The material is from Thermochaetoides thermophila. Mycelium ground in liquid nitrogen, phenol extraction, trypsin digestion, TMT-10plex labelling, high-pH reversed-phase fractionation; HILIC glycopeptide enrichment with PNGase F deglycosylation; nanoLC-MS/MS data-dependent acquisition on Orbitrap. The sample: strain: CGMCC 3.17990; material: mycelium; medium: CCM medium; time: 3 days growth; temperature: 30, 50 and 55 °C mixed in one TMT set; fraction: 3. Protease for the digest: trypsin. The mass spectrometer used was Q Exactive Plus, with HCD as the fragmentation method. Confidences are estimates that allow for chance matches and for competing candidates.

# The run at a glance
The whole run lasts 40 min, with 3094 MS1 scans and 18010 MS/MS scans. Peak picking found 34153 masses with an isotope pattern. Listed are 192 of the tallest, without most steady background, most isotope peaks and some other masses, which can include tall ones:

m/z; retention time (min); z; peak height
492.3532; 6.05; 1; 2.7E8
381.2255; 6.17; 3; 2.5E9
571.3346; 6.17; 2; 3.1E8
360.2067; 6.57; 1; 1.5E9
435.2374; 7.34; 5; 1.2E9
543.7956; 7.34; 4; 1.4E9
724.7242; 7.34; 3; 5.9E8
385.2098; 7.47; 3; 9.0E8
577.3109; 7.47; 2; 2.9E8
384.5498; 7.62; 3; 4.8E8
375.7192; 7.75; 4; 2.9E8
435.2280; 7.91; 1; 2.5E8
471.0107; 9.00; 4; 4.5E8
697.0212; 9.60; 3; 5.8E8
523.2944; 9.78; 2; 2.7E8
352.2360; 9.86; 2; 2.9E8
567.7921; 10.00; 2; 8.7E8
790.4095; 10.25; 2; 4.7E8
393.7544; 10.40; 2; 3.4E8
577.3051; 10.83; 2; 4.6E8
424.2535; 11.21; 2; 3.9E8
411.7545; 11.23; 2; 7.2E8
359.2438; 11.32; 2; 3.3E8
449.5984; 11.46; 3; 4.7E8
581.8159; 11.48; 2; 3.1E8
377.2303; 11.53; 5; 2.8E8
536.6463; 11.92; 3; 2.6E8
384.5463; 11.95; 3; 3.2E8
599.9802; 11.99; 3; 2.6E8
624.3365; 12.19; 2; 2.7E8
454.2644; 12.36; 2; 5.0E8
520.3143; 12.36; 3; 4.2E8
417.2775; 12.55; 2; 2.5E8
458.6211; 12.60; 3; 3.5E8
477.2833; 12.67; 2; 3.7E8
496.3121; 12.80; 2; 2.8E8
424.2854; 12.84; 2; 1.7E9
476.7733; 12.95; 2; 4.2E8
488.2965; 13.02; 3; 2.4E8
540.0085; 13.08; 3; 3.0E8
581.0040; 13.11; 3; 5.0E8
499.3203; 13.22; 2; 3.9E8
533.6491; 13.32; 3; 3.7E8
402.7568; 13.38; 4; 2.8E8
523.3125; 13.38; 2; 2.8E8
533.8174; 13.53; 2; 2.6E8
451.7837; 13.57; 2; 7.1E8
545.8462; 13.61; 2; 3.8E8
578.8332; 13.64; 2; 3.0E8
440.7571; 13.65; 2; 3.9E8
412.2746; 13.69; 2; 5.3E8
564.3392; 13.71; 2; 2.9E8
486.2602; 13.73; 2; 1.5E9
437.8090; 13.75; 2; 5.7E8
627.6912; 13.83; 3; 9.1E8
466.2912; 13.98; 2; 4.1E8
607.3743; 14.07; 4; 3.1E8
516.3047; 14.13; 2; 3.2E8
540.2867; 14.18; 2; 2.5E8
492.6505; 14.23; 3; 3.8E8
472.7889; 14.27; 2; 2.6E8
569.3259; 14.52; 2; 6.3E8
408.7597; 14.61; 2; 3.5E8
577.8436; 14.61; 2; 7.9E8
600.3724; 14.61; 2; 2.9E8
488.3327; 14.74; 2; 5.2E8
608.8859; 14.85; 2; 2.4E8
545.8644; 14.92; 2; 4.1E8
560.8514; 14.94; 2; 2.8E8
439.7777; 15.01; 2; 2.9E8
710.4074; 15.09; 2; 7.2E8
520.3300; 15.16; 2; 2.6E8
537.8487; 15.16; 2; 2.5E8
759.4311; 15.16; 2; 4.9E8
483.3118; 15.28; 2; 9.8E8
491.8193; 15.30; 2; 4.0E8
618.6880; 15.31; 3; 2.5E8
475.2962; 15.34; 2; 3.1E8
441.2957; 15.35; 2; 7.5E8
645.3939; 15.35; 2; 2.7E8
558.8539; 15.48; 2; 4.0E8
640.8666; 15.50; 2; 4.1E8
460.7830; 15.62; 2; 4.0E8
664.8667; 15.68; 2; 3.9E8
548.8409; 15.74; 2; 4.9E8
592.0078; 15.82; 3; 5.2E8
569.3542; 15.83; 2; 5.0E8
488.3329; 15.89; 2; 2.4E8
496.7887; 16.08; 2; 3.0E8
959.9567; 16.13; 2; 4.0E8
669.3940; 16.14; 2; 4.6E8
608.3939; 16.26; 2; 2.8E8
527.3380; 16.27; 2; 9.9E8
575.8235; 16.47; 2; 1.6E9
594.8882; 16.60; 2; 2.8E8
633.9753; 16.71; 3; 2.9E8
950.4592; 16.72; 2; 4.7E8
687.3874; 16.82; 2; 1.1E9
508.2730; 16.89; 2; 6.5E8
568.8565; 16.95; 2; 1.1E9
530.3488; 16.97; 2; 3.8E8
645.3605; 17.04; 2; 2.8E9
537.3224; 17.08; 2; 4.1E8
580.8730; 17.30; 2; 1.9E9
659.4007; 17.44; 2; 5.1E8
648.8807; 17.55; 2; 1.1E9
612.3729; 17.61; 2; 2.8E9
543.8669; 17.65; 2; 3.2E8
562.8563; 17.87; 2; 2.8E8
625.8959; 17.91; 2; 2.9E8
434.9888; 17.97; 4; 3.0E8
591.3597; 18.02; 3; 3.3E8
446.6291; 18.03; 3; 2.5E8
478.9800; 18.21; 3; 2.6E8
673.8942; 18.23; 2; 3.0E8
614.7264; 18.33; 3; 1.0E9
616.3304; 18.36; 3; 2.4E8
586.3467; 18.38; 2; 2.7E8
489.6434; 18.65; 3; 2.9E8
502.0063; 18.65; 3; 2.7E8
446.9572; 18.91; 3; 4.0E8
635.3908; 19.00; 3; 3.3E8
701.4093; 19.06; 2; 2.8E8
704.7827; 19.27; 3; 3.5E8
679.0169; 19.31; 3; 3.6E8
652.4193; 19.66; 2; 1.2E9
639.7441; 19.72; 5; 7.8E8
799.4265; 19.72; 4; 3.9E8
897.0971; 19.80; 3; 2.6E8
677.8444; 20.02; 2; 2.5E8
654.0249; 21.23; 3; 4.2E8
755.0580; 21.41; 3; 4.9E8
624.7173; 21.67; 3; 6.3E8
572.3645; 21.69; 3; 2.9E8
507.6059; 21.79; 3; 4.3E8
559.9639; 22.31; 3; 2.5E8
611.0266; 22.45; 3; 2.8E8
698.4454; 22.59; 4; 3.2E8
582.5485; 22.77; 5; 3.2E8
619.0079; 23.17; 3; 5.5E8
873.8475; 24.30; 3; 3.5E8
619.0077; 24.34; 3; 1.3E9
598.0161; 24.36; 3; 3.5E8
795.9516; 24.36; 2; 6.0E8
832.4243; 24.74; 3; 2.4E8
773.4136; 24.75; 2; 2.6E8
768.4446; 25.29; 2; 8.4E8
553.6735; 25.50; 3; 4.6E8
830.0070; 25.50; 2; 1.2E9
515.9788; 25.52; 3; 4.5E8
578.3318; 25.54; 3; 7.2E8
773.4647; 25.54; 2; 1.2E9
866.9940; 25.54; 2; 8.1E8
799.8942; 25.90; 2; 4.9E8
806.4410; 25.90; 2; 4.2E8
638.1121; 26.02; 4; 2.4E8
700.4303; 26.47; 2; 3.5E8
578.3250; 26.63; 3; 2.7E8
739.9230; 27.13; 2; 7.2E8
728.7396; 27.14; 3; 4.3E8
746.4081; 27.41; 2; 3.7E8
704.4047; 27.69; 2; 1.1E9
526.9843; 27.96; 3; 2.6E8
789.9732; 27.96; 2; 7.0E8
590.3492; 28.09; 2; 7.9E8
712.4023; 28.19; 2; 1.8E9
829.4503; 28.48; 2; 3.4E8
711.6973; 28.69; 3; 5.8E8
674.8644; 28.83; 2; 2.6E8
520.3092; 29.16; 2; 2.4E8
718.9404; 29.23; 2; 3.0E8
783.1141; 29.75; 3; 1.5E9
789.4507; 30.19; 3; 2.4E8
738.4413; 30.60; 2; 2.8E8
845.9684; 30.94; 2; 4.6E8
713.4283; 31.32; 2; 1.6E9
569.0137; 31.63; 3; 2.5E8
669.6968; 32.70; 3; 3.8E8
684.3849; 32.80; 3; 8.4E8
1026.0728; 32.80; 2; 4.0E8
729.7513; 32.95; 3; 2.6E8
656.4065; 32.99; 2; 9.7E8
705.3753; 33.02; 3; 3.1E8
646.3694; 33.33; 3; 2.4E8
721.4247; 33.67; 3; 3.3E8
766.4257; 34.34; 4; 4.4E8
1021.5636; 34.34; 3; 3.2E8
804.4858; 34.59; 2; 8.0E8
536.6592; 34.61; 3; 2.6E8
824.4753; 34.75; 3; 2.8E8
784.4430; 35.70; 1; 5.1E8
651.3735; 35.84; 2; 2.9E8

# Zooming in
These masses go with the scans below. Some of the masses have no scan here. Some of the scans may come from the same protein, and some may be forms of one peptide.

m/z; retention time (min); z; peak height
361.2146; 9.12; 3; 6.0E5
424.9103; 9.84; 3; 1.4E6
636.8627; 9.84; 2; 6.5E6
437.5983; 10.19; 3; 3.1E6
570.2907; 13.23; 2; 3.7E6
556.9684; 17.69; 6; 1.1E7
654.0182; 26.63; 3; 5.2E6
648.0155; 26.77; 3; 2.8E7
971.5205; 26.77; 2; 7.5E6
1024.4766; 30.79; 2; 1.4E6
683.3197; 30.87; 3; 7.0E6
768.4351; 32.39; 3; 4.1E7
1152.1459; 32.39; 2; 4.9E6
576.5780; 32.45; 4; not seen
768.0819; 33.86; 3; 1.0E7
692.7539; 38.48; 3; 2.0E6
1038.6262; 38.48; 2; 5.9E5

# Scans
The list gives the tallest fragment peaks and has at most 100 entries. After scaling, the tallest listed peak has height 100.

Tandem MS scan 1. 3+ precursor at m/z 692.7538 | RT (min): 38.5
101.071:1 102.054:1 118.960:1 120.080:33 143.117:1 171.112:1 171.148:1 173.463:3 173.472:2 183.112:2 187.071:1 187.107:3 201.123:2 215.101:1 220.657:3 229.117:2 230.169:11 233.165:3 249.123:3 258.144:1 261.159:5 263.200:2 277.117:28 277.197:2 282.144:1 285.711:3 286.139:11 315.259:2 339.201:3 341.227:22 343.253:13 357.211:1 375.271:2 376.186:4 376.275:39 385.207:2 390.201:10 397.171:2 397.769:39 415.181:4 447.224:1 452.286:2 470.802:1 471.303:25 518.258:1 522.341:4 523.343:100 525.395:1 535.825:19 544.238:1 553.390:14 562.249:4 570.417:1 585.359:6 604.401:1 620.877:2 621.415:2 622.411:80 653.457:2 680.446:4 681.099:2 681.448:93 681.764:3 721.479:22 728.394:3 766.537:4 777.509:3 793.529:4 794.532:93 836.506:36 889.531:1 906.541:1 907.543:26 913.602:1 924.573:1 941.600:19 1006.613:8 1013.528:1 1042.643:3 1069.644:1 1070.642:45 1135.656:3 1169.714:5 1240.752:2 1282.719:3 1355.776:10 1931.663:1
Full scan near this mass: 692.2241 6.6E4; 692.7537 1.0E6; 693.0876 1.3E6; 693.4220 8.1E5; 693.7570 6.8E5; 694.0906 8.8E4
Top hit: [TMT6plex]-LPLQIFEVADVVFK[TMT6plex]
Match confidence: 99%
Source protein: phenylalanine--tRNA ligase (CTHT_0024970, G0S5P2, Chaetomium thermophilum)
Peak annotations:
* 376.28 = y1 +K[TMT6plex]
* 523.34 = y2 +F
* 622.41 = y3 +V
* 721.48 = y4 +V
* 836.51 = y5 +D
* 907.54 = y6 +A
* 1006.61 = y7 +V
* 1135.66 = y8 +E
* 1282.72 = y9 +F
* 343.25 = b1 +[TMT6plex]-L
* 553.39 = b3 +PL
* 681.45 = b4 +Q
* 794.53 = b5 +I
* 941.60 = b6 +F
* 1070.64 = b7 +E
* 1169.71 = b8 +V
* 1240.75 = b9 +A
* 1355.78 = b10 +D
* 604.40 = y3-H2O
* 889.53 = y6-H2O
* 777.51 = b5-NH3
* 924.57 = b6-NH3
* 315.26 = a1
* 525.40 = a3
* 653.46 = a4
* 766.54 = a5
* 913.60 = a6
* 1042.64 = a7
* 143.12 = VA-CO internal
* 171.11 = VA internal
* 187.07 = AD internal
* 187.11 = DV-CO internal
* 201.12 = EV-CO internal
* 215.10 = DV internal
* 229.12 = EV internal
* 233.17 = IF-CO internal
* 249.12 = FE-CO internal
* 261.16 = IF internal
* 277.12 = FE internal
* 286.14 = VAD internal
* 339.20 = PLQ internal
* 376.19 = FEV internal
* 385.21 = VADV internal
* 390.20 = IFE internal
* 415.18 = EVAD internal
* 447.22 = FEVA internal
* 452.29 = PLQI internal
* 518.26 = QIFE internal
* 728.39 = PLQIFE internal
* 101.07 = Imm-Q
* 102.05 = Imm-E
* 120.08 = Imm-F
* 230.17 = whole tag

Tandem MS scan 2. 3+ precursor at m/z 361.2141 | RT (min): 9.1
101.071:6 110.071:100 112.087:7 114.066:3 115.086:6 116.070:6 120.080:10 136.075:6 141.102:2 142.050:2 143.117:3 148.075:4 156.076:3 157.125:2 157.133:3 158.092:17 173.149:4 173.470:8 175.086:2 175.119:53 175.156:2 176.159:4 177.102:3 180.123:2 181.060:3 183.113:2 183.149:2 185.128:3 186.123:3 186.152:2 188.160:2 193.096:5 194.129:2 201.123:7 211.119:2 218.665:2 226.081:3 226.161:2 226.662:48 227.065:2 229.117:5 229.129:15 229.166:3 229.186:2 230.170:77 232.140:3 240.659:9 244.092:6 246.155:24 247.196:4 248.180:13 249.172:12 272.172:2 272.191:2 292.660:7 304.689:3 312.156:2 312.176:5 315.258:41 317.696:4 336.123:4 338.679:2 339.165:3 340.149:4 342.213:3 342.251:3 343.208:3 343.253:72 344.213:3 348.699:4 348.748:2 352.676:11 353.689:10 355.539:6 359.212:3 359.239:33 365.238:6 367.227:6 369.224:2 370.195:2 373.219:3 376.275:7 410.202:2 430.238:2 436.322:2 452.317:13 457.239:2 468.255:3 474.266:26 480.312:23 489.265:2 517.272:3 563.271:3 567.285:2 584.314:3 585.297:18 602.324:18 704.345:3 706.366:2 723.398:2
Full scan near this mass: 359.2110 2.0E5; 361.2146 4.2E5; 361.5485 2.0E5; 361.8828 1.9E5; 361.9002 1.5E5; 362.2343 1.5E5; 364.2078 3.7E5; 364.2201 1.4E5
Top hit: [TMT6plex]-LHQN[Deamidated]LAR
Match confidence: 99%
Source protein: phenylalanine--tRNA ligase (CTHT_0024970, G0S5P2, Chaetomium thermophilum)
Peak annotations:
* 175.12 = y1 +R
* 246.16 = y2 +A
* 359.24 = y3 +L
* 180.12 = y3^2
* 474.27 = y4 +N[Deamidated]
* 602.32 = y5 +Q
* 370.20 = y6^2 +H
* 343.25 = b1 +[TMT6plex]-L
* 480.31 = b2 +H
* 240.66 = b2^2
* 304.69 = b3^2 +Q
* 723.40 = b4 +N[Deamidated]
* 158.09 = y1-NH3
* 229.13 = y2-NH3
* 342.21 = y3-NH3
* 457.24 = y4-NH3
* 585.30 = y5-NH3
* 706.37 = b4-NH3
* 353.69 = b4-NH3^2
* 315.26 = a1
* 452.32 = a2
* 355.54 = prec-NH3^3
* 157.13 = LA-CO internal
* 185.13 = LA internal
* 201.12 = N[Deamidated]L-CO internal
* 229.12 = N[Deamidated]L internal
* 244.09 = QN[Deamidated] internal
* 101.07 = Imm-Q
* 110.07 = Imm-H
* 112.09 = Imm-R-NH3
* 230.17 = whole tag

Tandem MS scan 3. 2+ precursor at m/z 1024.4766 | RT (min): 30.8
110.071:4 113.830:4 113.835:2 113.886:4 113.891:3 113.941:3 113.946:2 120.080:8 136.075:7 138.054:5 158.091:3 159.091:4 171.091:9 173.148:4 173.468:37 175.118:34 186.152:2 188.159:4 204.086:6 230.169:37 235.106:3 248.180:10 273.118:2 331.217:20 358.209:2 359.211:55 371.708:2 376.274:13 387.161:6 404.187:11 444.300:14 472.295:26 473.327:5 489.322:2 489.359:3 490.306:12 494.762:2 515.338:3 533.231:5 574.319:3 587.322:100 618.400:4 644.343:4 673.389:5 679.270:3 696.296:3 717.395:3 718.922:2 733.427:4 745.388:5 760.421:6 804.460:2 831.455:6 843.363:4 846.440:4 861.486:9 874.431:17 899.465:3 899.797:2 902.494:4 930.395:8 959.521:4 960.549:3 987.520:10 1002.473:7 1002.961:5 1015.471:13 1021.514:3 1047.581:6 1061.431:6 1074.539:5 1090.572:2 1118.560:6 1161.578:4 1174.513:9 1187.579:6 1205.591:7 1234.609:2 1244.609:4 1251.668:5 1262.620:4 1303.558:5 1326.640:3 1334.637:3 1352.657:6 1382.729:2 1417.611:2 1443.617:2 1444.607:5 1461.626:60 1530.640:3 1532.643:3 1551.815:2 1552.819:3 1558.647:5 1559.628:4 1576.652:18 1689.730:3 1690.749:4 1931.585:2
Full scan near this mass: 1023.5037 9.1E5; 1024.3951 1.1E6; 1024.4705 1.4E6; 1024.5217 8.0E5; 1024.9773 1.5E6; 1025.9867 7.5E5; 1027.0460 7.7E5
Top hit: [TMT6plex]-EIN[Deamidated]GTELMSFYENDR
Match confidence: 99%
Source protein: phenylalanine--tRNA ligase (CTHT_0024970, G0S5P2, Chaetomium thermophilum)
Peak annotations:
* 175.12 = y1 +R
* 404.19 = y3 +ND
* 533.23 = y4 +E
* 696.30 = y5 +Y
* 843.36 = y6 +F
* 930.40 = y7 +S
* 1061.43 = y8 +M
* 1174.51 = y9 +L
* 1303.56 = y10 +E
* 1461.63 = y12 +GT
* 1576.65 = y13 +N[Deamidated]
* 1689.73 = y14 +I
* 359.21 = b1 +[TMT6plex]-E
* 472.30 = b2 +I
* 587.32 = b3 +N[Deamidated]
* 644.34 = b4 +G
* 745.39 = b5 +T
* 874.43 = b6 +E
* 987.52 = b7 +L
* 1118.56 = b8 +M
* 1205.59 = b9 +S
* 1352.66 = b10 +F
* 158.09 = y1-NH3
* 273.12 = y2-NH3
* 387.16 = y3-NH3
* 679.27 = y5-NH3
* 1443.62 = y12-H2O
* 1444.61 = y12-NH3
* 1558.65 = y13-H2O
* 1559.63 = y13-NH3
* 1187.58 = b9-H2O
* 1334.64 = b10-H2O
* 331.22 = a1
* 444.30 = a2
* 717.40 = a5
* 846.44 = a6
* 959.52 = a7
* 1015.47 = prec-H2O^2
* 235.11 = SF internal
* 120.08 = Imm-F
* 136.08 = Imm-Y
* 230.17 = whole tag

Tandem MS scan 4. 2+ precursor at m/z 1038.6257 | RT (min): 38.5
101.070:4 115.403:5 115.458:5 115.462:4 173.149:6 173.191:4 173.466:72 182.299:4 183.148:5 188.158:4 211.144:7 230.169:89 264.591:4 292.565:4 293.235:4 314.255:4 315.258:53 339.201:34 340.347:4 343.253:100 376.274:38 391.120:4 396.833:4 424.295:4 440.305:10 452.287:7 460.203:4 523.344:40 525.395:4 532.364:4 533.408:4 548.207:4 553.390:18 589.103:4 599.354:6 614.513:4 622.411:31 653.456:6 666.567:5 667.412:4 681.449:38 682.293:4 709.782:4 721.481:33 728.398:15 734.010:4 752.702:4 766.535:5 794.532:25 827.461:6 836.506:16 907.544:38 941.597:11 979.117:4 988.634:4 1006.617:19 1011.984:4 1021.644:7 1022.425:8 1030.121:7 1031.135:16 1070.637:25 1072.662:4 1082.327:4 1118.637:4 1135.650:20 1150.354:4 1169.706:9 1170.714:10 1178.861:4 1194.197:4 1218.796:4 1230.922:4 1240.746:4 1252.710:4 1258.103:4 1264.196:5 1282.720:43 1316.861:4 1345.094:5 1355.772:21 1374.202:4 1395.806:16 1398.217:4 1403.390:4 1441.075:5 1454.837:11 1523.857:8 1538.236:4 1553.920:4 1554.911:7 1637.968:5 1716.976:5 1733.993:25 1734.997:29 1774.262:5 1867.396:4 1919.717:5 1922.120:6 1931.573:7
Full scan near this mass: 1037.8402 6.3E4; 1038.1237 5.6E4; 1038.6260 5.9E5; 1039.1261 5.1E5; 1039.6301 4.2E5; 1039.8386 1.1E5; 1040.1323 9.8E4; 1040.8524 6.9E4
The same neutral mass as scan 1, in a different charge state and at about the same time. Shared peaks include that scan's y2, y3, y4, y5, y6, y7, y8 and y9.
Top hit: [TMT6plex]-LPLQIFEVADVVFK[TMT6plex]
Match confidence: 99%
Source protein: phenylalanine--tRNA ligase (CTHT_0024970, G0S5P2, Chaetomium thermophilum)
Peak annotations:
* 376.27 = y1 +K[TMT6plex]
* 523.34 = y2 +F
* 622.41 = y3 +V
* 721.48 = y4 +V
* 836.51 = y5 +D
* 907.54 = y6 +A
* 1006.62 = y7 +V
* 1135.65 = y8 +E
* 1282.72 = y9 +F
* 1395.81 = y10 +I
* 1523.86 = y11 +Q
* 1733.99 = y13 +PL
* 343.25 = b1 +[TMT6plex]-L
* 440.31 = b2 +P
* 553.39 = b3 +L
* 681.45 = b4 +Q
* 794.53 = b5 +I
* 941.60 = b6 +F
* 1070.64 = b7 +E
* 1169.71 = b8 +V
* 1240.75 = b9 +A
* 1355.77 = b10 +D
* 1454.84 = b11 +V
* 1553.92 = b12 +V
* 1118.64 = y8-NH3
* 1716.98 = y13-NH3
* 315.26 = a1
* 525.40 = a3
* 653.46 = a4
* 766.54 = a5
* 1030.12 = prec-NH3^2
* 183.15 = PL-CO internal
* 211.14 = PL internal
* 339.20 = PLQ internal
* 452.29 = PLQI internal
* 599.35 = PLQIF internal
* 728.40 = PLQIFE internal
* 101.07 = Imm-Q
* 230.17 = whole tag
* 1170.71 = b8 M+1
* 1554.91 = b12 M+1
* 1735.00 = y13 M+1

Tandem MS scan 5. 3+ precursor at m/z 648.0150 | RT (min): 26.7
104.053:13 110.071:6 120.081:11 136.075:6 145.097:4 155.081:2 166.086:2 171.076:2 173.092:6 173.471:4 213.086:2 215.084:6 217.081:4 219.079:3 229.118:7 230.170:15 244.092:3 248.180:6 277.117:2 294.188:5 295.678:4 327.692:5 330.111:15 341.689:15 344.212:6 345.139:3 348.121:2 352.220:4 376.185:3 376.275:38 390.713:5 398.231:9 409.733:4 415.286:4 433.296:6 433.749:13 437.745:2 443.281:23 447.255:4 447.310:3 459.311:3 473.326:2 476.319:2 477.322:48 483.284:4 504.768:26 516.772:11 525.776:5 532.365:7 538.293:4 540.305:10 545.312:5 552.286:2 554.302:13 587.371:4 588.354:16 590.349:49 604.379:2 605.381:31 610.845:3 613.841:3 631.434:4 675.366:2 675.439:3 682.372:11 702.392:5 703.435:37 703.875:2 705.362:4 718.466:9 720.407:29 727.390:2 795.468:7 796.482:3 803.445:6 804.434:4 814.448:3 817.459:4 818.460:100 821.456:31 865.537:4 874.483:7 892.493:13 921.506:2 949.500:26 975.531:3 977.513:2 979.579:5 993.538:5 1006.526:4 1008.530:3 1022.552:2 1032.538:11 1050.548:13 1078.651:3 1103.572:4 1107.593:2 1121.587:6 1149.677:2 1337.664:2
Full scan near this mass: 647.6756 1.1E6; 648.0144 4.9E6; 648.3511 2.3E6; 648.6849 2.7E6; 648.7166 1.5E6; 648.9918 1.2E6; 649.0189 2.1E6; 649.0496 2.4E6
Top hit: [TMT6plex]-NVFIDMTATDQTK[TMT6plex]
Match confidence: 99%
Source protein: phenylalanine--tRNA ligase (CTHT_0024970, G0S5P2, Chaetomium thermophilum)
Peak annotations:
* 376.28 = y1 +K[TMT6plex]
* 477.32 = y2 +T
* 605.38 = y3 +Q
* 720.41 = y4 +D
* 821.46 = y5 +T
* 892.49 = y6 +A
* 993.54 = y7 +T
* 344.21 = b1 +[TMT6plex]-N
* 443.28 = b2 +V
* 590.35 = b3 +F
* 703.44 = b4 +I
* 818.46 = b5 +D
* 949.50 = b6 +M
* 1050.55 = b7 +T
* 1121.59 = b8 +A
* 1337.66 = b10 +TD
* 459.31 = y2-H2O
* 587.37 = y3-H2O
* 588.35 = y3-NH3
* 294.19 = y3-H2O^2
* 702.39 = y4-H2O
* 803.45 = y5-H2O
* 804.43 = y5-NH3
* 874.48 = y6-H2O
* 437.75 = y6-H2O^2
* 975.53 = y7-H2O
* 1032.54 = b7-H2O
* 1103.57 = b8-H2O
* 415.29 = a2
* 675.44 = a4
* 921.51 = a6
* 1022.55 = a7
* 145.10 = TA-CO internal
* 155.08 = TA-H2O internal
* 173.09 = TA internal
* 217.08 = TD internal
* 229.12 = ID internal
* 244.09 = DQ internal
* 330.11 = DMT-H2O internal
* 345.14 = TDQ internal
* 348.12 = DMT internal
* 376.19 = FID internal
* 104.05 = Imm-M
* 120.08 = Imm-F
* 230.17 = whole tag

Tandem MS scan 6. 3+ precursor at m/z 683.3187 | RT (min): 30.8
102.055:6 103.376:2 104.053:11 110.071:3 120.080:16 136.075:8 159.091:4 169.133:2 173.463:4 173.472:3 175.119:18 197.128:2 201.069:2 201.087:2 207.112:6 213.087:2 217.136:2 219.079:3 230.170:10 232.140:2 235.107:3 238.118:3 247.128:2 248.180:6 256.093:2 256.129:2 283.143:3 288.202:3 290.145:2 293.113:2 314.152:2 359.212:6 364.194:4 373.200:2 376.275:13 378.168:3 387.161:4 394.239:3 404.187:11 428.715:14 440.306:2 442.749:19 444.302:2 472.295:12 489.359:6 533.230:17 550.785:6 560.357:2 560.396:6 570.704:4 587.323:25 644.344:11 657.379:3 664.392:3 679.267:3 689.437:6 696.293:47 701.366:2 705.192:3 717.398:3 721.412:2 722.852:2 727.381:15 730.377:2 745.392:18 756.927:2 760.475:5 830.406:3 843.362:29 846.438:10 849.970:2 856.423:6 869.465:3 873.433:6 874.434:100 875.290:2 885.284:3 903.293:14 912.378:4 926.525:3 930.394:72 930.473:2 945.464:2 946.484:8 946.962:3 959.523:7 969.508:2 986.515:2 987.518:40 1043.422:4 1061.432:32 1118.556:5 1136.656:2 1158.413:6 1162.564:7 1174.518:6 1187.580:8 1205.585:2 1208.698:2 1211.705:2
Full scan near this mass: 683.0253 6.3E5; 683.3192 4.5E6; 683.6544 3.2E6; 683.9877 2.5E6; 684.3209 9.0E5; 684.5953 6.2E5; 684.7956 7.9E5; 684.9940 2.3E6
The same neutral mass as scan 3, in a different charge state and at about the same time. Recurring here: scan 3's y1, y3, y4, y5, y6, y7, y8 and y9.
Top hit: [TMT6plex]-EIN[Deamidated]GTELMSFYENDR
Match confidence: 99%
Source protein: phenylalanine--tRNA ligase (CTHT_0024970, G0S5P2, Chaetomium thermophilum)
Peak annotations:
* 175.12 = y1 +R
* 290.15 = y2 +D
* 404.19 = y3 +N
* 533.23 = y4 +E
* 696.29 = y5 +Y
* 843.36 = y6 +F
* 930.39 = y7 +S
* 1061.43 = y8 +M
* 1174.52 = y9 +L
* 359.21 = b1 +[TMT6plex]-E
* 472.30 = b2 +I
* 587.32 = b3 +N[Deamidated]
* 644.34 = b4 +G
* 745.39 = b5 +T
* 874.43 = b6 +E
* 987.52 = b7 +L
* 1118.56 = b8 +M
* 1205.59 = b9 +S
* 387.16 = y3-NH3
* 679.27 = y5-NH3
* 912.38 = y7-H2O
* 1043.42 = y8-H2O
* 727.38 = b5-H2O
* 856.42 = b6-H2O
* 969.51 = b7-H2O
* 1187.58 = b9-H2O
* 444.30 = a2
* 717.40 = a5
* 846.44 = a6
* 959.52 = a7
* 201.07 = MS-H2O internal
* 207.11 = SF-CO internal
* 219.08 = MS internal
* 235.11 = SF internal
* 293.11 = YE internal
* 102.06 = Imm-E
* 104.05 = Imm-M
* 120.08 = Imm-F
* 136.08 = Imm-Y
* 230.17 = whole tag

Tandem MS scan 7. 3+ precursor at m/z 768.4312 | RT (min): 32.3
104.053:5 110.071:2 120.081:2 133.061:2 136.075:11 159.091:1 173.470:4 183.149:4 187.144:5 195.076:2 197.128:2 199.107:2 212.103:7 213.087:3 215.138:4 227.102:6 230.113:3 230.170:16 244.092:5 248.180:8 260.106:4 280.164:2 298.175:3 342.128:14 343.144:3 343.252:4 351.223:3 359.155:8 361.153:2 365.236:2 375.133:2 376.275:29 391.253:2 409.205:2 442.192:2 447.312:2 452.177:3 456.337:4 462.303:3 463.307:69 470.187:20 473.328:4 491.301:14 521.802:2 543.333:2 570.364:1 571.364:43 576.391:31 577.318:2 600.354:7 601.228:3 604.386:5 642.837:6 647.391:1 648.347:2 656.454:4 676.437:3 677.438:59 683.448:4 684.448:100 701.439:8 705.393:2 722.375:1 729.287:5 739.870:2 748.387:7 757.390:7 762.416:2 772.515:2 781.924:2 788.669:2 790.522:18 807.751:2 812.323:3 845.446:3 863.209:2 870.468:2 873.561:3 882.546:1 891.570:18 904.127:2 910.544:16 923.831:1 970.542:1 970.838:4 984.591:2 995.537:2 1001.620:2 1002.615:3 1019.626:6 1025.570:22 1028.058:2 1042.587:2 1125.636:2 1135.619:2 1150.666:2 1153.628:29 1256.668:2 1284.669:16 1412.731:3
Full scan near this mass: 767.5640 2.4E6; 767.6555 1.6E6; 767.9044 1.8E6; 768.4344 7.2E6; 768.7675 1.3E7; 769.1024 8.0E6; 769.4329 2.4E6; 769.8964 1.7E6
Top hit: [TMT6plex]-LLDIPEDQMQTLTISK[TMT6plex]
Match confidence: 99%
Source protein: phenylalanine--tRNA ligase (CTHT_0024970, G0S5P2, Chaetomium thermophilum)
Peak annotations:
* 376.28 = y1 +K[TMT6plex]
* 463.31 = y2 +S
* 576.39 = y3 +I
* 677.44 = y4 +T
* 790.52 = y5 +L
* 891.57 = y6 +T
* 1019.63 = y7 +Q
* 1150.67 = y8 +M
* 343.25 = b1 +[TMT6plex]-L
* 456.34 = b2 +L
* 571.36 = b3 +D
* 684.45 = b4 +I
* 910.54 = b6 +PE
* 1025.57 = b7 +D
* 1153.63 = b8 +Q
* 1284.67 = b9 +M
* 1412.73 = b10 +Q
* 772.52 = y5-H2O
* 873.56 = y6-H2O
* 1001.62 = y7-H2O
* 1135.62 = b8-H2O
* 656.45 = a4
* 882.55 = a6
* 1125.64 = a8
* 1256.67 = a9
* 187.14 = TL-CO internal
* 197.13 = TL-H2O internal
* 199.11 = PE-CO internal
* 212.10 = QT-H2O internal
* 215.14 = TL internal
* 227.10 = PE internal
* 230.11 = QT internal
* 244.09 = DQ internal
* 260.11 = QM internal
* 342.13 = PED internal
* 343.14 = MQT-H2O internal
* 361.15 = MQT internal
* 375.13 = DQM internal
* 470.19 = PEDQ internal
* 601.23 = PEDQM internal
* 729.29 = PEDQMQ internal
* 104.05 = Imm-M
* 230.17 = whole tag

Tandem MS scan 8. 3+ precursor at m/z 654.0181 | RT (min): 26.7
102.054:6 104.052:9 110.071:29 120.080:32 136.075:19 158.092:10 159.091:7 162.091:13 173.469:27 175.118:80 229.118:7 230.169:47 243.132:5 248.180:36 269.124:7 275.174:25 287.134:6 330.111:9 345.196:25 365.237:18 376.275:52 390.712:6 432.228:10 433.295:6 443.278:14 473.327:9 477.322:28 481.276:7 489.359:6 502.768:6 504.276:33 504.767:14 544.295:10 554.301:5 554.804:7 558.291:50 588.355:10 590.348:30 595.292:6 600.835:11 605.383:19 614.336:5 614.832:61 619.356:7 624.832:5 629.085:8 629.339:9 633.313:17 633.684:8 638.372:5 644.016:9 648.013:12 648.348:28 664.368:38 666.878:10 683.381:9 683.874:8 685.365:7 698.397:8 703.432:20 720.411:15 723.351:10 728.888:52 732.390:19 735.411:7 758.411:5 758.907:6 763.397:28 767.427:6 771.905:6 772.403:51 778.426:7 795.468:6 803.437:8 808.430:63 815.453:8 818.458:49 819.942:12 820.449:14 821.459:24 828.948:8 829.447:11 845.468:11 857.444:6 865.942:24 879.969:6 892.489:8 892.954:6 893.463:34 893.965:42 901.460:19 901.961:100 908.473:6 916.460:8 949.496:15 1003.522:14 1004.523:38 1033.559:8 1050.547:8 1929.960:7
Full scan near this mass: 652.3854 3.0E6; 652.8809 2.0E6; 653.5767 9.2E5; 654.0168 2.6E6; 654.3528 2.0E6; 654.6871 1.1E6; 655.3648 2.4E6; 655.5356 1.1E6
Top hit: [TMT6plex]-NVFIDM[Oxidation]TATDQTK[TMT6plex] selected as M+2
Match confidence: 99%
Source protein: phenylalanine--tRNA ligase (CTHT_0024970, G0S5P2, Chaetomium thermophilum)
Peak annotations:
* 376.28 = y1 +K[TMT6plex]
* 477.32 = y2 +T
* 605.38 = y3 +Q
* 720.41 = y4 +D
* 821.46 = y5 +T
* 892.49 = y6 +A
* 443.28 = b2 +[TMT6plex]-NV
* 590.35 = b3 +F
* 703.43 = b4 +I
* 818.46 = b5 +D
* 588.36 = y3-NH3
* 803.44 = y5-H2O
* 104.05 = Imm-M
* 120.08 = Imm-F
* 230.17 = whole tag

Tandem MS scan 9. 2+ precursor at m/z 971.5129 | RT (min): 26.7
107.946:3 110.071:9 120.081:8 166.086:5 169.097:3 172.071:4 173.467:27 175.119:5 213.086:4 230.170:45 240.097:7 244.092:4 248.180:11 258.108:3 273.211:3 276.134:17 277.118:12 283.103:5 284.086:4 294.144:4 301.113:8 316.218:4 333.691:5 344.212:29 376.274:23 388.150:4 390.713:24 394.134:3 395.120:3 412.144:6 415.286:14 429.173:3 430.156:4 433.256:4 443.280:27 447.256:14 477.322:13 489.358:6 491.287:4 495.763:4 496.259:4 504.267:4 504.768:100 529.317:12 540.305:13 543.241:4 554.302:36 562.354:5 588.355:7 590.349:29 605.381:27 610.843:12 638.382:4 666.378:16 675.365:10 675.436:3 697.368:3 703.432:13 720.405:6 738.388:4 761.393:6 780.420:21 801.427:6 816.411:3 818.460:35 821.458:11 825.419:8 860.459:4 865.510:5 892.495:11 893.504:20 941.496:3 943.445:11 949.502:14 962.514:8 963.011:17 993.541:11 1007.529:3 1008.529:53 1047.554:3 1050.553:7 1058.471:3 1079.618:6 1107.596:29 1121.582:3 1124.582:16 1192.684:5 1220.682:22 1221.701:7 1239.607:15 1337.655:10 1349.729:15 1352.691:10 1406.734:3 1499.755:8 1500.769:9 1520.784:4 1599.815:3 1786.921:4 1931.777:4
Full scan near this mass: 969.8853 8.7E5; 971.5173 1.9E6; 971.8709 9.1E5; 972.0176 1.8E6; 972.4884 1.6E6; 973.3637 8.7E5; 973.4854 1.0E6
The same neutral mass as scan 5, in a different charge state and at about the same time. The peaks in common include that scan's b10, y1, y2, y3, y4, y5, y6 and y7.
Top hit: [TMT6plex]-NVFIDMTATDQTK[TMT6plex]
Match confidence: 90%
Source protein: phenylalanine--tRNA ligase (CTHT_0024970, G0S5P2, Chaetomium thermophilum)
Peak annotations:
* 376.27 = y1 +K[TMT6plex]
* 477.32 = y2 +T
* 605.38 = y3 +Q
* 720.41 = y4 +D
* 821.46 = y5 +T
* 892.50 = y6 +A
* 993.54 = y7 +T
* 1124.58 = y8 +M
* 1239.61 = y9 +D
* 1352.69 = y10 +I
* 1499.76 = y11 +F
* 344.21 = b1 +[TMT6plex]-N
* 443.28 = b2 +V
* 590.35 = b3 +F
* 703.43 = b4 +I
* 818.46 = b5 +D
* 949.50 = b6 +M
* 1050.55 = b7 +T
* 1121.58 = b8 +A
* 1337.66 = b10 +TD
* 588.36 = y3-NH3
* 801.43 = b5-NH3
* 316.22 = a1
* 415.29 = a2
* 562.35 = a3
* 675.44 = a4
* 962.51 = prec-H2O^2
* 963.01 = prec-NH3^2
* 120.08 = Imm-F
* 230.17 = whole tag
* 1500.77 = y11 M+1

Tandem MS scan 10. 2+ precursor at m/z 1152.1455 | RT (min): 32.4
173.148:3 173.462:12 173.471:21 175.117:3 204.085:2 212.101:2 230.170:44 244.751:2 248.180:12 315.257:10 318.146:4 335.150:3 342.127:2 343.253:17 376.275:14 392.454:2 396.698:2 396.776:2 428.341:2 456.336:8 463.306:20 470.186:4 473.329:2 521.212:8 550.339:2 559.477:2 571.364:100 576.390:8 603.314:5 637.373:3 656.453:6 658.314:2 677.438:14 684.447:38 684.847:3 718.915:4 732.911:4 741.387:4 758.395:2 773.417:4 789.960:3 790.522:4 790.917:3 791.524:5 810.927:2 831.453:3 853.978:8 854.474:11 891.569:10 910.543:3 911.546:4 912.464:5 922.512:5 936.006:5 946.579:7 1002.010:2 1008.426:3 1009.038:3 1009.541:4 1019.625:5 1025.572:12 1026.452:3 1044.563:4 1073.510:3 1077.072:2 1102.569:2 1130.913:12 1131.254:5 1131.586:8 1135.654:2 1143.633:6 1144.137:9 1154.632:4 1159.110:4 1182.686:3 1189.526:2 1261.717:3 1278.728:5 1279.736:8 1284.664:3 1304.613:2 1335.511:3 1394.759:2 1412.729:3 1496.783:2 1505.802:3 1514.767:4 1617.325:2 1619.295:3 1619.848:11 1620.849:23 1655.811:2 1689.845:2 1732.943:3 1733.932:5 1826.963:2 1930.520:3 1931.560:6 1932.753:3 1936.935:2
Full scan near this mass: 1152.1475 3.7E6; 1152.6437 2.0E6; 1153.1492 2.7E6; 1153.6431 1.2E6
The same neutral mass as scan 7, in a different charge state and at about the same time. The peaks in common include that scan's b10, y1, y2, y3, y4, y5, y6 and y7.
Top hit: [TMT6plex]-LLDIPEDQMQTLTISK[TMT6plex]
Match confidence: 99%
Source protein: phenylalanine--tRNA ligase (CTHT_0024970, G0S5P2, Chaetomium thermophilum)
Peak annotations:
* 376.28 = y1 +K[TMT6plex]
* 463.31 = y2 +S
* 576.39 = y3 +I
* 677.44 = y4 +T
* 790.52 = y5 +L
* 891.57 = y6 +T
* 1019.63 = y7 +Q
* 1278.73 = y9 +QM
* 1619.85 = y12 +PED
* 1732.94 = y13 +I
* 343.25 = b1 +[TMT6plex]-L
* 456.34 = b2 +L
* 571.36 = b3 +D
* 684.45 = b4 +I
* 910.54 = b6 +PE
* 1025.57 = b7 +D
* 1284.66 = b9 +QM
* 1412.73 = b10 +Q
* 315.26 = a1
* 428.34 = a2
* 656.45 = a4
* 1143.63 = prec-NH3^2
* 342.13 = PED internal
* 470.19 = PEDQ internal
* 230.17 = whole tag
* 1144.14 = prec-NH3^2 M+1
* 1279.74 = y9 M+1
* 1733.93 = y13 M+1

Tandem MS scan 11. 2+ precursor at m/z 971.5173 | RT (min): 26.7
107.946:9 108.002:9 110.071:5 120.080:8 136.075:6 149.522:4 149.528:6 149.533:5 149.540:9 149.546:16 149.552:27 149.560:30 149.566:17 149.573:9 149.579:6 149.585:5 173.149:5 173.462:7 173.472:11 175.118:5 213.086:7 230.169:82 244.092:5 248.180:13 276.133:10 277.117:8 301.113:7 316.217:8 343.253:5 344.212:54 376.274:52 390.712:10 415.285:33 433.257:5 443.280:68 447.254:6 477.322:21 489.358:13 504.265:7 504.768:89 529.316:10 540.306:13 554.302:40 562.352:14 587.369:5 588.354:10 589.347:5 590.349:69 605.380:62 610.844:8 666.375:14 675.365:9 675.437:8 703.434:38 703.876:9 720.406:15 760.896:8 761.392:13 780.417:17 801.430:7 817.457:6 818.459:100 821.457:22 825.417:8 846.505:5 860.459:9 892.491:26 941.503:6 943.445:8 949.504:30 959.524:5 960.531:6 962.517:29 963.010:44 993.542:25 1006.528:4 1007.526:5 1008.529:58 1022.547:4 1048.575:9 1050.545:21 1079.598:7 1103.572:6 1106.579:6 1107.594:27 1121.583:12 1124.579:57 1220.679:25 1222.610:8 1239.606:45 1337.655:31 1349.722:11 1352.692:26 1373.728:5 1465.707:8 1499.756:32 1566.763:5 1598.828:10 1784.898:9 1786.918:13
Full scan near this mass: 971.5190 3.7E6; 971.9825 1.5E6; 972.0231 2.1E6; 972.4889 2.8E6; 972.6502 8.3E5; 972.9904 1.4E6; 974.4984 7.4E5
The same neutral mass as scan 5, in a different charge state and at about the same time. Shared peaks include that scan's b10, y1, y2, y3, y4, y5, y6 and y7.
Top hit: [TMT6plex]-NVFIDMTATDQTK[TMT6plex]
Match confidence: 99%
Source protein: phenylalanine--tRNA ligase (CTHT_0024970, G0S5P2, Chaetomium thermophilum)
Peak annotations:
* 376.27 = y1 +K[TMT6plex]
* 477.32 = y2 +T
* 605.38 = y3 +Q
* 720.41 = y4 +D
* 821.46 = y5 +T
* 892.49 = y6 +A
* 993.54 = y7 +T
* 1124.58 = y8 +M
* 1239.61 = y9 +D
* 1352.69 = y10 +I
* 1499.76 = y11 +F
* 1598.83 = y12 +V
* 344.21 = b1 +[TMT6plex]-N
* 443.28 = b2 +V
* 590.35 = b3 +F
* 703.43 = b4 +I
* 818.46 = b5 +D
* 949.50 = b6 +M
* 1050.55 = b7 +T
* 1121.58 = b8 +A
* 1337.66 = b10 +TD
* 1465.71 = b11 +Q
* 1566.76 = b12 +T
* 587.37 = y3-H2O
* 588.35 = y3-NH3
* 801.43 = b5-NH3
* 1103.57 = b8-H2O
* 316.22 = a1
* 415.29 = a2
* 562.35 = a3
* 675.44 = a4
* 1022.55 = a7
* 962.52 = prec-H2O^2
* 963.01 = prec-NH3^2
* 244.09 = DQ internal
* 120.08 = Imm-F
* 230.17 = whole tag

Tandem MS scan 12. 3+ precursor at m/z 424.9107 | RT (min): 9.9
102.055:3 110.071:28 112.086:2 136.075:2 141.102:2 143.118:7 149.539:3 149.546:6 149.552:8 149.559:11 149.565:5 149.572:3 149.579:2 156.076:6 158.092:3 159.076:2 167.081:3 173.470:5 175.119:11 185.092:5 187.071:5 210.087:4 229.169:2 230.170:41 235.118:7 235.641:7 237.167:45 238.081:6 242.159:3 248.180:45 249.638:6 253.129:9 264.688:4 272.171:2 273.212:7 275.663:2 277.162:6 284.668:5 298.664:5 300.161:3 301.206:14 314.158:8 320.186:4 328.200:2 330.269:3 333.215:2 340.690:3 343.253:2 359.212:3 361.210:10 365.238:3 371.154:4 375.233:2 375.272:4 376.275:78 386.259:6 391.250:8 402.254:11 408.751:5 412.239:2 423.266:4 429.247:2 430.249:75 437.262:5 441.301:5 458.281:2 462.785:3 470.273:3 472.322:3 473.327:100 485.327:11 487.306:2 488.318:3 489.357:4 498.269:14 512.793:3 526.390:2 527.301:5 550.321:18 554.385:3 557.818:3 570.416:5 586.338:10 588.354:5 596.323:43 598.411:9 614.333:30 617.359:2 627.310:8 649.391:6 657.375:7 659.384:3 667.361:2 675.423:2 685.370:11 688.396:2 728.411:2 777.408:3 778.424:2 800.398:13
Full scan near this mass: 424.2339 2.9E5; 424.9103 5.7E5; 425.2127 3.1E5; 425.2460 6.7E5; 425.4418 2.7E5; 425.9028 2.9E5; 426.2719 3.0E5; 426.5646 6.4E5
Top hit: [TMT6plex]-AEPSADPK[TMT6plex]
Match confidence: 99%
Source protein: phenylalanine--tRNA ligase (CTHT_0024970, G0S5P2, Chaetomium thermophilum)
Peak annotations:
* 376.28 = y1 +K[TMT6plex]
* 473.33 = y2 +P
* 237.17 = y2^2
* 588.35 = y3 +D
* 301.21 = b1 +[TMT6plex]-A
* 430.25 = b2 +E
* 527.30 = b3 +P
* 614.33 = b4 +S
* 685.37 = b5 +A
* 800.40 = b6 +D
* 728.41 = y5-H2O
* 412.24 = b2-H2O
* 596.32 = b4-H2O
* 667.36 = b5-H2O
* 273.21 = a1
* 402.25 = a2
* 586.34 = a4
* 657.38 = a5
* 159.08 = SA internal
* 167.08 = PS-H2O internal
* 185.09 = PS internal
* 187.07 = AD internal
* 371.15 = PSAD internal
* 102.06 = Imm-E
* 230.17 = whole tag

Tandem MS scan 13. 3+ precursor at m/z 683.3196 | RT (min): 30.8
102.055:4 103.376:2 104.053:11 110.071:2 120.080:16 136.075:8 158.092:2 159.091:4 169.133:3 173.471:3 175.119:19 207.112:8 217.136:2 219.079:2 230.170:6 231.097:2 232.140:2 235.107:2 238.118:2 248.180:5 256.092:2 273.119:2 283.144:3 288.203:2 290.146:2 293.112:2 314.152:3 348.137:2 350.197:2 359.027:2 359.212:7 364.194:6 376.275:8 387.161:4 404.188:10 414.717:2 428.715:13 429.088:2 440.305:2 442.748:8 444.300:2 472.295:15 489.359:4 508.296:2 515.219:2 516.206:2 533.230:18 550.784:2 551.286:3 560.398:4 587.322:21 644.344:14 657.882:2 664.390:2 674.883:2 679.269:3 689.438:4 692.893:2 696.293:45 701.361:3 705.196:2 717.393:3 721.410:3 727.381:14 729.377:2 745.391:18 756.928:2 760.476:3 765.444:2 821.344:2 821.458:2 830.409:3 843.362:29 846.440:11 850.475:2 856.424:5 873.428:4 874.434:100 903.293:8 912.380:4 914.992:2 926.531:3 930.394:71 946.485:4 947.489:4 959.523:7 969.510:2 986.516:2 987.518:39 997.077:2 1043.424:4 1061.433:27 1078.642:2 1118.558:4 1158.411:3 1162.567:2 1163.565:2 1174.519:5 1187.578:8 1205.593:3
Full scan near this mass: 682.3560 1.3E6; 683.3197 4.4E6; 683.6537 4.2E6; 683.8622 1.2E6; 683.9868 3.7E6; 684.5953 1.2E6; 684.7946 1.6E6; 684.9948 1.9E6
The same neutral mass as scan 3, in a different charge state and at about the same time. Shared peaks include scan 3's y1, y3, y4, y5, y6, y7, y8 and y9.
Top hit: [TMT6plex]-EIN[Deamidated]GTELMSFYENDR
Match confidence: 99%
Source protein: phenylalanine--tRNA ligase (CTHT_0024970, G0S5P2, Chaetomium thermophilum)
Peak annotations:
* 175.12 = y1 +R
* 290.15 = y2 +D
* 404.19 = y3 +N
* 533.23 = y4 +E
* 696.29 = y5 +Y
* 843.36 = y6 +F
* 930.39 = y7 +S
* 1061.43 = y8 +M
* 1174.52 = y9 +L
* 359.21 = b1 +[TMT6plex]-E
* 472.30 = b2 +I
* 587.32 = b3 +N[Deamidated]
* 644.34 = b4 +G
* 745.39 = b5 +T
* 874.43 = b6 +E
* 987.52 = b7 +L
* 1118.56 = b8 +M
* 1205.59 = b9 +S
* 158.09 = y1-NH3
* 273.12 = y2-NH3
* 387.16 = y3-NH3
* 515.22 = y4-H2O
* 516.21 = y4-NH3
* 679.27 = y5-NH3
* 912.38 = y7-H2O
* 1043.42 = y8-H2O
* 727.38 = b5-H2O
* 856.42 = b6-H2O
* 969.51 = b7-H2O
* 1187.58 = b9-H2O
* 444.30 = a2
* 717.39 = a5
* 846.44 = a6
* 959.52 = a7
* 207.11 = SF-CO internal
* 219.08 = MS internal
* 231.10 = TE internal
* 235.11 = SF internal
* 293.11 = YE internal
* 102.06 = Imm-E
* 104.05 = Imm-M
* 120.08 = Imm-F
* 136.08 = Imm-Y
* 230.17 = whole tag

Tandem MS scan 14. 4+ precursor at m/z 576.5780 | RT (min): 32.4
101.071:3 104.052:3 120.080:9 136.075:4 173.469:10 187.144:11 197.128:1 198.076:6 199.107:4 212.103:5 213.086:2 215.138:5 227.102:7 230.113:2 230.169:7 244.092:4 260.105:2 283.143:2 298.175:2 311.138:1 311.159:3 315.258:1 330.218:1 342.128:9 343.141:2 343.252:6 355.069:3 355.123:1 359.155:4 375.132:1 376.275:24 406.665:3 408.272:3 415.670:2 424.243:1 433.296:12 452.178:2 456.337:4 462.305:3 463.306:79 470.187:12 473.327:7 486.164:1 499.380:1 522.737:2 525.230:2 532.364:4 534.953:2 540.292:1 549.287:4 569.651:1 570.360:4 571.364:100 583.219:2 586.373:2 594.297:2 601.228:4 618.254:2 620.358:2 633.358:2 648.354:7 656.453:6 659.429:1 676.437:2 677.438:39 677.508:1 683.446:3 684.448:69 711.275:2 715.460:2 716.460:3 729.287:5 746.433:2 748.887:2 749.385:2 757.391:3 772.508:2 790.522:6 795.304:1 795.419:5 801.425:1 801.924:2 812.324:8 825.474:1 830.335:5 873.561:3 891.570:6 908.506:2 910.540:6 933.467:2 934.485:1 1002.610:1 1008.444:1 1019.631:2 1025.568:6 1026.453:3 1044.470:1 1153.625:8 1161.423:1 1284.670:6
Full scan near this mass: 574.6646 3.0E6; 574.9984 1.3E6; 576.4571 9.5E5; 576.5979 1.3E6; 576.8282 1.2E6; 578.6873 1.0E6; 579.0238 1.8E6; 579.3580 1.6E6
Same neutral mass as scan 10, in a different charge state and at about the same time. Shared peaks include that scan's b7, b9, y1, y2, y4, y5, y6 and y7.
Top hit: [TMT6plex]-LLDIPEDQMQTLTISK[TMT6plex]
Match confidence: 99%
Source protein: phenylalanine--tRNA ligase (CTHT_0024970, G0S5P2, Chaetomium thermophilum)
Peak annotations:
* 376.28 = y1 +K[TMT6plex]
* 463.31 = y2 +S
* 677.44 = y4 +TI
* 790.52 = y5 +L
* 891.57 = y6 +T
* 1019.63 = y7 +Q
* 343.25 = b1 +[TMT6plex]-L
* 456.34 = b2 +L
* 571.36 = b3 +D
* 684.45 = b4 +I
* 910.54 = b6 +PE
* 1025.57 = b7 +D
* 1153.63 = b8 +Q
* 1284.67 = b9 +M
* 659.43 = y4-H2O
* 330.22 = y4-H2O^2
* 772.51 = y5-H2O
* 873.56 = y6-H2O
* 801.43 = y12-H2O^2
* 315.26 = a1
* 656.45 = a4
* 187.14 = TL-CO internal
* 197.13 = TL-H2O internal
* 199.11 = PE-CO internal
* 212.10 = QT-H2O internal
* 215.14 = TL internal
* 227.10 = PE internal
* 230.11 = QT internal
* 244.09 = DQ internal
* 260.11 = QM internal
* 342.13 = PED internal
* 375.13 = DQM internal
* 470.19 = PEDQ internal
* 601.23 = PEDQM internal
* 729.29 = PEDQMQ internal
* 101.07 = Imm-Q
* 104.05 = Imm-M
* 230.17 = whole tag
* 801.92 = y12-H2O^2 M+1

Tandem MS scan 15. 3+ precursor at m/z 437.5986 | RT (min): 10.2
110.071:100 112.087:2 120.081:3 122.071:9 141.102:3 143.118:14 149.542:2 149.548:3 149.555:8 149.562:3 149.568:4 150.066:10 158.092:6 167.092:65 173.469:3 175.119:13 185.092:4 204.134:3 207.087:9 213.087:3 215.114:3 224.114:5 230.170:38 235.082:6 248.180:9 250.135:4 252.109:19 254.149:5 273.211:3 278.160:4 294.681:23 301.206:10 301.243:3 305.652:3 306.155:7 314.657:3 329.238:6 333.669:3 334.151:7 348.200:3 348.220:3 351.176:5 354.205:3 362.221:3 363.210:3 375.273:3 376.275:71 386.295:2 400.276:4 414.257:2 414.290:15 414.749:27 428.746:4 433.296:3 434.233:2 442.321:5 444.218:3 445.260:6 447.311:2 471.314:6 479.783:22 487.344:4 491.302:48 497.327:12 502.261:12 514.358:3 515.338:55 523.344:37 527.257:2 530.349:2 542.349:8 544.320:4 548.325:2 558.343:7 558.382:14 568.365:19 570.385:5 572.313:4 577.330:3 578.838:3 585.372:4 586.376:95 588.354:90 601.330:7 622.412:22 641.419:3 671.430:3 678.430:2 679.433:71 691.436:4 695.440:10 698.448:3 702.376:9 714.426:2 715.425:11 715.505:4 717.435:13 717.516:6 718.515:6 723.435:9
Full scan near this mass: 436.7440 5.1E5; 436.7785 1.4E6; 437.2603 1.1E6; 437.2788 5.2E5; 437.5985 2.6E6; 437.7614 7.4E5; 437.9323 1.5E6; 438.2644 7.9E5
Top hit: [TMT6plex]-ALTAHPDK[TMT6plex]
Match confidence: 99%
Source protein: J domain-containing protein (CTHT_0070640, G0SHN2, Chaetomium thermophilum)
Peak annotations:
* 376.28 = y1 +K[TMT6plex]
* 491.30 = y2 +D
* 588.35 = y3 +P
* 294.68 = y3^2
* 363.21 = y4^2 +H
* 301.21 = b1 +[TMT6plex]-A
* 414.29 = b2 +L
* 515.34 = b3 +T
* 586.38 = b4 +A
* 723.44 = b5 +H
* 362.22 = b5^2
* 354.21 = y4-H2O^2
* 497.33 = b3-H2O
* 568.37 = b4-H2O
* 273.21 = a1
* 386.30 = a2
* 487.34 = a3
* 558.38 = a4
* 695.44 = a5
* 185.09 = PD-CO internal
* 213.09 = PD internal
* 306.16 = AHP internal
* 110.07 = Imm-H
* 230.17 = whole tag

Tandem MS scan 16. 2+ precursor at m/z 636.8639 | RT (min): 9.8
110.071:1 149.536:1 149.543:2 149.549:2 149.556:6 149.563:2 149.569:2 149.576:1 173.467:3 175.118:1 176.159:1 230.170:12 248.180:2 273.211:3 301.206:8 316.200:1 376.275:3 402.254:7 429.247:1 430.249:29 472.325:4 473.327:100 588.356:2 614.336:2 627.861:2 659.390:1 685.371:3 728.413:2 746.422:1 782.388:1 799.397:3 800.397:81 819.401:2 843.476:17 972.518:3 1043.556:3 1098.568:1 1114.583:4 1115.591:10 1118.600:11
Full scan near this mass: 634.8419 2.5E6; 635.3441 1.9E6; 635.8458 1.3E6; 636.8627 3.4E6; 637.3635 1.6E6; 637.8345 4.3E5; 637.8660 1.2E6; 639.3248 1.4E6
The same neutral mass as scan 12, at another charge and at about the same time. Recurring here: scan 12's b1, b2, b4, b5, b6, y1, y2 and y3.
Top hit: [TMT6plex]-AEPSADPK[TMT6plex]
Match confidence: 99%
Source protein: phenylalanine--tRNA ligase (CTHT_0024970, G0S5P2, Chaetomium thermophilum)
Peak annotations:
* 376.28 = y1 +K[TMT6plex]
* 473.33 = y2 +P
* 588.36 = y3 +D
* 659.39 = y4 +A
* 746.42 = y5 +S
* 843.48 = y6 +P
* 972.52 = y7 +E
* 301.21 = b1 +[TMT6plex]-A
* 430.25 = b2 +E
* 614.34 = b4 +PS
* 685.37 = b5 +A
* 800.40 = b6 +D
* 728.41 = y5-H2O
* 782.39 = b6-H2O
* 273.21 = a1
* 402.25 = a2
* 627.86 = prec-H2O^2
* 230.17 = whole tag

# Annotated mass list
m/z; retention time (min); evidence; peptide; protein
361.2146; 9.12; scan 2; [TMT6plex]-LHQN[Deamidated]LAR; phenylalanine--tRNA ligase (G0S5P2)
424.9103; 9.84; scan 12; [TMT6plex]-AEPSADPK[TMT6plex]; phenylalanine--tRNA ligase (G0S5P2)
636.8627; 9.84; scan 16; [TMT6plex]-AEPSADPK[TMT6plex]; phenylalanine--tRNA ligase (G0S5P2)
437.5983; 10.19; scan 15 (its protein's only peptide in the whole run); [TMT6plex]-ALTAHPDK[TMT6plex]; J domain-containing protein (G0SHN2) (rests on one peptide)
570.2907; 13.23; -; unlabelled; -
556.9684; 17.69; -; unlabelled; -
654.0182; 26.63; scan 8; [TMT6plex]-NVFIDM[Oxidation]TATDQTK[TMT6plex] selected as M+2; phenylalanine--tRNA ligase (G0S5P2)
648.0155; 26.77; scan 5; [TMT6plex]-NVFIDMTATDQTK[TMT6plex]; phenylalanine--tRNA ligase (G0S5P2)
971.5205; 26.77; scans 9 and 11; [TMT6plex]-NVFIDMTATDQTK[TMT6plex]; phenylalanine--tRNA ligase (G0S5P2)
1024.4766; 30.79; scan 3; [TMT6plex]-EIN[Deamidated]GTELMSFYENDR; phenylalanine--tRNA ligase (G0S5P2)
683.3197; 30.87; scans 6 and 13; [TMT6plex]-EIN[Deamidated]GTELMSFYENDR; phenylalanine--tRNA ligase (G0S5P2)
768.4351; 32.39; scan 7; [TMT6plex]-LLDIPEDQMQTLTISK[TMT6plex]; phenylalanine--tRNA ligase (G0S5P2)
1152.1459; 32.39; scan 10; [TMT6plex]-LLDIPEDQMQTLTISK[TMT6plex]; phenylalanine--tRNA ligase (G0S5P2)
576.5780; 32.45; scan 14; [TMT6plex]-LLDIPEDQMQTLTISK[TMT6plex]; phenylalanine--tRNA ligase (G0S5P2)
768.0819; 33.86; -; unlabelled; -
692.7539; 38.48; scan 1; [TMT6plex]-LPLQIFEVADVVFK[TMT6plex]; phenylalanine--tRNA ligase (G0S5P2)
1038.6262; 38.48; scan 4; [TMT6plex]-LPLQIFEVADVVFK[TMT6plex]; phenylalanine--tRNA ligase (G0S5P2)

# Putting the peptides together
- Scans 1, 2, 3, 4, 5, 6, 7, 8, 9, 10, 11, 12, 13, 14 and 16: 6 peptides of phenylalanine--tRNA ligase (CTHT_0024970, G0S5P2, Chaetomium thermophilum). These scans cover residues 88-103, 137-143, 182-196, 241-253, 330-337 and 463-476 of its 604 residues.